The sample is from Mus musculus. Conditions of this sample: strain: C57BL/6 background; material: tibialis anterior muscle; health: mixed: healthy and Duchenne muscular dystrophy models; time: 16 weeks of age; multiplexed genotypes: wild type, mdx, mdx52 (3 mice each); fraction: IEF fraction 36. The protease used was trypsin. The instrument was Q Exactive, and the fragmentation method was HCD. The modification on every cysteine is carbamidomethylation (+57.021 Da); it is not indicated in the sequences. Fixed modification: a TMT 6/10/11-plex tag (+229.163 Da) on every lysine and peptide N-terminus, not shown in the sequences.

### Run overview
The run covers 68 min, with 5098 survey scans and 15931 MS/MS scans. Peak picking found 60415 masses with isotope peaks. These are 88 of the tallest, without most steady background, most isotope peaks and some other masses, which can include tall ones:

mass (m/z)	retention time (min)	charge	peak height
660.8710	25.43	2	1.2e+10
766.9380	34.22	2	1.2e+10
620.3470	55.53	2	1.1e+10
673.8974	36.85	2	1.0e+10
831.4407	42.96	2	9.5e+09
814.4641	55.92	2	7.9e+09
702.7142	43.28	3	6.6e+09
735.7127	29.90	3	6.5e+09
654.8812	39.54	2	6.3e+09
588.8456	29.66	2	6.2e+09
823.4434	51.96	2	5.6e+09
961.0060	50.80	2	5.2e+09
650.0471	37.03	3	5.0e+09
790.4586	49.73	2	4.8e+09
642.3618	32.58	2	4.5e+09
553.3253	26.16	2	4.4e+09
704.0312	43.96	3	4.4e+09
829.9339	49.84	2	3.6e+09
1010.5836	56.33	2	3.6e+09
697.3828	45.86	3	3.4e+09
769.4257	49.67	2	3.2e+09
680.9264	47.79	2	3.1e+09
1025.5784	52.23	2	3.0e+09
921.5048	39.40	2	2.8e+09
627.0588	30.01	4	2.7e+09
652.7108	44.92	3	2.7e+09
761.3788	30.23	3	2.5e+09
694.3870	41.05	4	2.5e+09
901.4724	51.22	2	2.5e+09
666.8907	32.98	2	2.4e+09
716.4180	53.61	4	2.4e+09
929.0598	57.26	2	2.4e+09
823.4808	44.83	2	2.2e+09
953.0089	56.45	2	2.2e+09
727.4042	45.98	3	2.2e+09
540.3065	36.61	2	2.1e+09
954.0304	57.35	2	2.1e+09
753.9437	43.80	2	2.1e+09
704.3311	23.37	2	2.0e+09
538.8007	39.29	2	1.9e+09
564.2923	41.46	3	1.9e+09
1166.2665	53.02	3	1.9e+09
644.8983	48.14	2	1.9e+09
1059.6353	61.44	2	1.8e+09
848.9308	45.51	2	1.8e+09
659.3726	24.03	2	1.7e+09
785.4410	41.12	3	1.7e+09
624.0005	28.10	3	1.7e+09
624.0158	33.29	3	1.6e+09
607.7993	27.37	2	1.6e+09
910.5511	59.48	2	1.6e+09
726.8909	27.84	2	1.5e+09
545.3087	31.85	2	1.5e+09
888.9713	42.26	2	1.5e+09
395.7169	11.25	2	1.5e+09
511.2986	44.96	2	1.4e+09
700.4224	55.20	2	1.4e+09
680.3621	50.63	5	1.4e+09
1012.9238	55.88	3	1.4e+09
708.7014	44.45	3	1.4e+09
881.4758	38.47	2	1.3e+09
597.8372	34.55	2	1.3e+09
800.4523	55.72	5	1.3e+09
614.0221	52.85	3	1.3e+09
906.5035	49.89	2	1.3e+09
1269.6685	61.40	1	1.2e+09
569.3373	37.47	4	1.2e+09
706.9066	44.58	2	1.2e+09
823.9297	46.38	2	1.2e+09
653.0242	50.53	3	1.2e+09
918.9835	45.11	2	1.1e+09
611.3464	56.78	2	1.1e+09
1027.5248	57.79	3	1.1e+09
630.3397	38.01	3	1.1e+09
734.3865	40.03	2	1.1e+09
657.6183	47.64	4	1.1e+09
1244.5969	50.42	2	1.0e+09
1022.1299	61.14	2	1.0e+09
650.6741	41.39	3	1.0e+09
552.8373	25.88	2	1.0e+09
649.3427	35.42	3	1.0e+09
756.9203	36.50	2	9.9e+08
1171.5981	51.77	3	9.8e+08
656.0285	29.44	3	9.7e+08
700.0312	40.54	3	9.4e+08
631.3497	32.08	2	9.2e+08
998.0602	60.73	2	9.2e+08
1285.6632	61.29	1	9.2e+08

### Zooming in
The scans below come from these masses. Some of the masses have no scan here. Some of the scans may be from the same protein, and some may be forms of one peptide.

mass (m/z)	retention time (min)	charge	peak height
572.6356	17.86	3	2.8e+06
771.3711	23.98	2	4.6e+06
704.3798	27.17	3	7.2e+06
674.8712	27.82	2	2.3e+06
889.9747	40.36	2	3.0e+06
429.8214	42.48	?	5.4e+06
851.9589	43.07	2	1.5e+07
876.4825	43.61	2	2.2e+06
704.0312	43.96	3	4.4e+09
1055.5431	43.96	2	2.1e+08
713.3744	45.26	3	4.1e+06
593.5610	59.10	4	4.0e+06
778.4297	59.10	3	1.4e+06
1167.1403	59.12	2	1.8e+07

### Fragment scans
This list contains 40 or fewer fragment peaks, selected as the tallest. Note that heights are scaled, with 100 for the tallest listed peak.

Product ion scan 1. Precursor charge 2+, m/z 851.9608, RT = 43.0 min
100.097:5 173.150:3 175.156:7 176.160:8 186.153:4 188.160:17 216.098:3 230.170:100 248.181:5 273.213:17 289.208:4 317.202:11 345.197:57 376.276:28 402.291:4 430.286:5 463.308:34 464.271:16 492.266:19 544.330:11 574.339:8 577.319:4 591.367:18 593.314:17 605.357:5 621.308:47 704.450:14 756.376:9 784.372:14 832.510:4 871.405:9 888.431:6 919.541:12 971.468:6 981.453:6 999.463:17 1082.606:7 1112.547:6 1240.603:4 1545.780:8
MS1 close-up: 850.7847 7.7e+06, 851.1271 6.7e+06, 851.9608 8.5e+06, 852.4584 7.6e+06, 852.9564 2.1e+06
Ions assigned:
  376.276 y1
  463.308 y2
  591.367 y3
  704.450 y4
  832.510 y5
  919.541 y6
  1082.606 y7
  345.197 b1
  492.266 b2
  621.308 b3
  784.372 b4
  871.405 b5
  999.463 b6
  1112.547 b7
  1240.603 b8
  574.339 y3-NH3
  981.453 b6-H2O
  317.202 a1
  464.271 a2
  593.314 a3
  756.376 a4
  971.468 a6
  216.098 internal-SQ
  230.170 intact tag
Peptide call: DFEYSQLQSK
Confidence in the match: 0.99
From: Myosin-3 (Myh3, P13541)

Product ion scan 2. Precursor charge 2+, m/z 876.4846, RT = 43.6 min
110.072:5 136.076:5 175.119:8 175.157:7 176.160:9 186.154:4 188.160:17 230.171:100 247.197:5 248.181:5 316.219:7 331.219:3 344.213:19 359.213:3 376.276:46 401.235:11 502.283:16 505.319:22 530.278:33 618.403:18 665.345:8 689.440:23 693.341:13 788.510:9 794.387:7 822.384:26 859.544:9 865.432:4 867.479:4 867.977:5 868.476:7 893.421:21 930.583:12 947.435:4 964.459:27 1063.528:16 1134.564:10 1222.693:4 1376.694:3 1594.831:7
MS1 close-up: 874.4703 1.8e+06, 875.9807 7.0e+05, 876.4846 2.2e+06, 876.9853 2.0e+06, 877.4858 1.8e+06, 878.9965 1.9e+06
Ions assigned:
  376.276 y1
  505.319 y2
  618.403 y3
  689.440 y4
  788.510 y5
  859.544 y6
  930.583 y7
  1222.693 y9
  344.213 b1
  401.235 b2
  530.278 b3
  693.341 b4
  822.384 b5
  893.421 b6
  964.459 b7
  1063.528 b8
  1134.564 b9
  1376.694 b11
  947.435 b7-NH3
  316.219 a1
  502.283 a3
  665.345 a4
  794.387 a5
  865.432 a6
  867.479 prec-H2O^2
  867.977 prec-NH3^2
  136.076 imm. Y
  230.171 intact tag
  868.476 prec-NH3^2 isotope
Peptide call: NGEYEAAVALEK
Confidence in the match: 0.99
From: Ankyrin repeat domain-containing protein 1 (Ankrd1, Q9CR42)

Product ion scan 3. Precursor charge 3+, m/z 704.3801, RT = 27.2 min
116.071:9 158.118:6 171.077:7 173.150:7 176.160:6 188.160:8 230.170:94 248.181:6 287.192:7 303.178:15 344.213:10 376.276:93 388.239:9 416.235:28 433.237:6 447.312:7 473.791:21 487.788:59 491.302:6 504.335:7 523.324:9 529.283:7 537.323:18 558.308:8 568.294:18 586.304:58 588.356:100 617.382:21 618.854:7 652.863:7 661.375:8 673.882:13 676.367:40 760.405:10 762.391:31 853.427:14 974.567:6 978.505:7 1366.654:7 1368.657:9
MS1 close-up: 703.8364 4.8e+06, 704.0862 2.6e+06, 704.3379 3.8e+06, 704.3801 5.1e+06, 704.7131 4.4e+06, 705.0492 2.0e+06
Ions assigned:
  376.276 y1
  491.302 y2
  588.356 y3
  760.405 y5
  344.213 b1
  974.567 b5
  487.788 b5^2
  537.323 b6^2
  618.854 b7^2
  676.367 b8^2
  762.391 b10^2
  230.170 intact tag
Peptide call: NSKGEVYDGDPDK
Confidence in the match: 0.99
From: Mitochondrial import inner membrane translocase subunit TIM44 (Timm44, O35857)

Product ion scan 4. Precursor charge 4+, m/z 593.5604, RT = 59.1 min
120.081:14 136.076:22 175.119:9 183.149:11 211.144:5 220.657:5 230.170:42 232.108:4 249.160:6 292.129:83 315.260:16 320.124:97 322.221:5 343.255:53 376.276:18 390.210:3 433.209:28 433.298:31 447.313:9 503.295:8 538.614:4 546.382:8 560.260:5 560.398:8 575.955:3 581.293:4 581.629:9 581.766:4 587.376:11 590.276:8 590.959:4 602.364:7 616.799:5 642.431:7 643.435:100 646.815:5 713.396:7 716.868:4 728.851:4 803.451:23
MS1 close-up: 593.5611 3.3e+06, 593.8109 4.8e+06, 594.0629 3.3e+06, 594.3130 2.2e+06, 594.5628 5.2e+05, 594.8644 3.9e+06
Ions assigned:
  175.119 y1
  390.210 y3
  503.295 y4
  602.364 y5
  590.276 y11^2
  646.815 y12^2
  343.255 b1
  587.376 b3
  803.451 b5
  581.766 y11-NH3^2
  315.260 a1
  120.081 imm. F
  136.076 imm. Y
  230.170 intact tag
Peptide call: IPFTDIYIGGAPQEVLQSR and a calcium ion in place of two protons (+37.947 Da), position not fixed by the fragments
Confidence in the match: 0.90
From: Laminin subunit alpha-4 (Lama4, P97927)

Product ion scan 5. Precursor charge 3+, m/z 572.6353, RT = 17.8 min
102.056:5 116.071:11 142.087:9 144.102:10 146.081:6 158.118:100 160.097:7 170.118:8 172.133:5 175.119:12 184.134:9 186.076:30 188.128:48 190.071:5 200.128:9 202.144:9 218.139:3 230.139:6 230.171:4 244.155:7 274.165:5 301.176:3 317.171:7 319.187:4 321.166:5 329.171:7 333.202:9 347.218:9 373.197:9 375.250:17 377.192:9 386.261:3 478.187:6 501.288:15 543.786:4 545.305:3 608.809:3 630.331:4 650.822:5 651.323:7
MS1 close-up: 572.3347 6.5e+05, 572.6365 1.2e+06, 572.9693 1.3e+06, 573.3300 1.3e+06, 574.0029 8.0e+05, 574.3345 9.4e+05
Ions assigned:
  175.119 y1
  545.305 y4
  543.786 y8^2
  386.261 b2
  501.288 b3
  630.331 b4
  650.822 b9^2
  102.056 imm. E
  230.171 intact tag
  651.323 b9^2 isotope
Peptide call: GVDEQRQEEIQR
Confidence in the match: 0.90
From: Cardiac-enriched FHL2-interacting protein (CEFIP, D3Z1D3)

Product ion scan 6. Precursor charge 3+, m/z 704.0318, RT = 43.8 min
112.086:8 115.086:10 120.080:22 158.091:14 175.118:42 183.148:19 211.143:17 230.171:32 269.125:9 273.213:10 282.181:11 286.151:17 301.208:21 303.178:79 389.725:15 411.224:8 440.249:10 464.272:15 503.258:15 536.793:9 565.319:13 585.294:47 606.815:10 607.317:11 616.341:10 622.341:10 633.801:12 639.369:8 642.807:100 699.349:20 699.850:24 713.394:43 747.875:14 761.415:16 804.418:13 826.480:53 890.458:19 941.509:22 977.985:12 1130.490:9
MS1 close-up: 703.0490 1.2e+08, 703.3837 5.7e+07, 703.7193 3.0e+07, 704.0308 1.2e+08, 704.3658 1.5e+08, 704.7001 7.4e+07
Ions assigned:
  175.118 y1
  303.178 y2
  503.258 y4
  616.341 y5
  713.394 y6
  826.480 y7
  941.509 y8
  301.208 b1
  464.272 b2
  565.319 b3
  622.341 b4
  389.725 b5^2
  585.294 b8^2
  642.807 b9^2
  699.349 b10^2
  747.875 b11^2
  804.418 b12^2
  158.091 y1-NH3
  286.151 y2-NH3
  761.415 b5-NH3
  890.458 b6-NH3
  633.801 b9-H2O^2
  273.213 a1
  183.148 internal-LP-CO
  211.143 internal-LP
  282.181 internal-PLA
  411.224 internal-PLAE
  112.086 imm. R-NH3
  120.080 imm. F
  230.171 intact tag
  699.850 b10^2 isotope
Peptide call: AYTGREFDDLPLAEQR
Confidence in the match: 0.99
From: Sarcoplasmic/endoplasmic reticulum calcium ATPase 1 (Atp2a1, Q8R429)

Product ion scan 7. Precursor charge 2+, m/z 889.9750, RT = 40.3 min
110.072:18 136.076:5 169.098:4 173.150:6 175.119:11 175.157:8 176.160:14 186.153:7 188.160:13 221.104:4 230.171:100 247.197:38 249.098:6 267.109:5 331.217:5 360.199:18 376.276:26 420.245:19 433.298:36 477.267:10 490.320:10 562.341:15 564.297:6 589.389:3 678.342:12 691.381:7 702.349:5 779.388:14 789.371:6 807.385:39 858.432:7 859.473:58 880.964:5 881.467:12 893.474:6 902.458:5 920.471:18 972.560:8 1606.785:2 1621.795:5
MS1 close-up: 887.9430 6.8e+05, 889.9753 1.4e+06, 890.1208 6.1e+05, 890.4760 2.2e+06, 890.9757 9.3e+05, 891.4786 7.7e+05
Ions assigned:
  376.276 y1
  433.298 y2
  562.341 y3
  691.381 y4
  859.473 y6
  972.560 y7
  420.245 b1
  477.267 b2
  564.297 b3
  678.342 b4
  807.385 b5
  920.471 b6
  789.371 b5-H2O
  902.458 b6-H2O
  779.388 a5
  880.964 prec-H2O^2
  169.098 internal-PA
  230.171 intact tag
Peptide call: W[+3.9949]GSNELPAEEGK
Confidence in the match: 0.90
From: Sarcoplasmic/endoplasmic reticulum calcium ATPase 2 (Atp2a2, O55143)

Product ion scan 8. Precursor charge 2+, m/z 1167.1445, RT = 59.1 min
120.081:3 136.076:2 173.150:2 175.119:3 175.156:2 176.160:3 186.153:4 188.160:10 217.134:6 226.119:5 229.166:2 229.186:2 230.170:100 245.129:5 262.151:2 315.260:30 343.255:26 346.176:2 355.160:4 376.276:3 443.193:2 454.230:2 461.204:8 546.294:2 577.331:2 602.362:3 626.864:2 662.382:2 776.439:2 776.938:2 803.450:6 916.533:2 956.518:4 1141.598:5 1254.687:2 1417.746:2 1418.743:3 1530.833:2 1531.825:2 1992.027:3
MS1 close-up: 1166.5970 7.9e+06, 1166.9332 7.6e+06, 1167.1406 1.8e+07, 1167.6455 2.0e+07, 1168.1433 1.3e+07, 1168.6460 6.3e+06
Relative to scan 4, this peptide measures about 37.94 Da lighter. Recurring here: that scan's b1, b5, y1 and y5.
Ions assigned:
  175.119 y1
  262.151 y2
  602.362 y5
  956.518 y8
  1141.598 y11
  1254.687 y12
  1417.746 y13
  1530.833 y14
  343.255 b1
  803.450 b5
  916.533 b6
  315.260 a1
  226.119 internal-GAP
  346.176 internal-PFT
  355.160 internal-PQE
  454.230 internal-PQEV
  461.204 internal-PFTD
  120.081 imm. F
  136.076 imm. Y
  230.170 intact tag
  1418.743 y13 isotope
  1531.825 y14 isotope
Peptide call: IPFTDIYIGGAPQEVLQSR
Confidence in the match: 0.99
From: Laminin subunit alpha-4 (Lama4, P97927)

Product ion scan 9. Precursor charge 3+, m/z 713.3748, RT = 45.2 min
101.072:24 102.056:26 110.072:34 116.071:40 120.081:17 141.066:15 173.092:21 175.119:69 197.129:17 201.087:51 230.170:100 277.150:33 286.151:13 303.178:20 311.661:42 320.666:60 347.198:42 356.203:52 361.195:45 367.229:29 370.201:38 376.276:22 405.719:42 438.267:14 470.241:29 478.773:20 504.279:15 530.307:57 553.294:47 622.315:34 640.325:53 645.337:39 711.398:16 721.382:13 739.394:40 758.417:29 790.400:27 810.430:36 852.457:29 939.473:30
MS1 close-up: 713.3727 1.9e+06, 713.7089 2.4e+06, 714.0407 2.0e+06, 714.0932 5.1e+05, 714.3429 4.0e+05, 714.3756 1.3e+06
Ions assigned: -
Peptide call: no reliable match

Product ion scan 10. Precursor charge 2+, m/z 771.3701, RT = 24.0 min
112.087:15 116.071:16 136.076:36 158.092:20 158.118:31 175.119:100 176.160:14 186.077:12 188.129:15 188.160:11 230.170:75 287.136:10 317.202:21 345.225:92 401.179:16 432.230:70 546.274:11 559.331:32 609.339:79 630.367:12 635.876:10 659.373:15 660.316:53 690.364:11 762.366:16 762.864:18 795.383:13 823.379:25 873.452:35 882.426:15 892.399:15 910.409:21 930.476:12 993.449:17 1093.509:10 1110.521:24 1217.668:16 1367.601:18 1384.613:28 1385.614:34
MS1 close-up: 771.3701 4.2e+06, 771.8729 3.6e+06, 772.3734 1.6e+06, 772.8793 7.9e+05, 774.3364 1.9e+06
Ions assigned:
  175.119 y1
  882.426 y7
  1110.521 y9
  317.202 b1
  432.230 b2
  546.274 b3
  660.316 b4
  823.379 b5
  910.409 b6
  158.092 y1-NH3
  287.136 y2-NH3
  401.179 y3-NH3
  892.399 b6-H2O
  993.449 b7-H2O
  795.383 a5
  762.366 prec-H2O^2
  762.864 prec-NH3^2
  112.087 imm. R-NH3
  136.076 imm. Y
  230.170 intact tag
Peptide call: SDNNYSTLNER
Confidence in the match: 0.90
From: Isoform 2 of Catenin delta-1 (Ctnnd1, P30999-2)

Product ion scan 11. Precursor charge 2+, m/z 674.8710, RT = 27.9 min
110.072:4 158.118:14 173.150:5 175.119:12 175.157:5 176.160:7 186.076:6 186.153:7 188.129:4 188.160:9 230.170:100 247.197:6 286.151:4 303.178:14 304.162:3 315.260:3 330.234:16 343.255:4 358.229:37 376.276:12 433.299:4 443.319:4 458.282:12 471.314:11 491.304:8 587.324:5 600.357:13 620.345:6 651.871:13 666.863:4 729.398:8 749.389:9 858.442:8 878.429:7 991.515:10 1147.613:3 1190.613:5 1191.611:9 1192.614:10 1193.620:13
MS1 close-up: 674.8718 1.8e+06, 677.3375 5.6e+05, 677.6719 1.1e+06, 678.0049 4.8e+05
Ions assigned:
  376.276 y1
  491.304 y2
  620.345 y3
  749.389 y4
  878.429 y5
  991.515 y6
  358.229 b1
  471.314 b2
  600.357 b3
  729.398 b4
  858.442 b5
  330.234 a1
  443.319 a2
  230.170 intact tag
Peptide call: QLEEEN[+0.9840]K
Confidence in the match: 0.99
From: Myosin-3 (Myh3, P13541)

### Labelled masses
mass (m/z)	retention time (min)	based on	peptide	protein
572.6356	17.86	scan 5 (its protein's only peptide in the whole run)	GVDEQRQEEIQR	CEFIP (rests on one peptide)
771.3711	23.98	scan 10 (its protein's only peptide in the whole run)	SDNNYSTLNER	Ctnnd1 (rests on one peptide)
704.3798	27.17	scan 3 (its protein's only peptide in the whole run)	NSKGEVYDGDPDK	Timm44 (rests on one peptide)
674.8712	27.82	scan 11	QLEEEN[+0.9840]K	Myh3
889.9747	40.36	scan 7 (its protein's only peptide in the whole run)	W[+3.9949]GSNELPAEEGK	Atp2a2 (rests on one peptide)
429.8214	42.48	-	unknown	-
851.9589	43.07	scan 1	DFEYSQLQSK	Myh3
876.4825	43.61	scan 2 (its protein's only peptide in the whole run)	NGEYEAAVALEK	Ankrd1 (rests on one peptide)
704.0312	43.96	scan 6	AYTGREFDDLPLAEQR	Atp2a1
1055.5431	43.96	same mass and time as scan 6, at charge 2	AYTGREFDDLPLAEQR	Atp2a1
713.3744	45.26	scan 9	unknown	-
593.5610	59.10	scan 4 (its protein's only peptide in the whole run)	IPFTDIYIGGAPQEVLQSR + a calcium ion in place of two protons (+37.947 Da) (site open)	Lama4 (rests on one peptide)
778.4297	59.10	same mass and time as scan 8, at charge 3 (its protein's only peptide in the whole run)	IPFTDIYIGGAPQEVLQSR	Lama4 (rests on one peptide)
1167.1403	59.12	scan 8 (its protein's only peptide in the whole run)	IPFTDIYIGGAPQEVLQSR	Lama4 (rests on one peptide)

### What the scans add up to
- Scans 1 and 11: 2 peptides of Myosin-3 (Myh3, P13541). These scans cover residues 1085-1094 and 1319-1325 of its 1940 residues.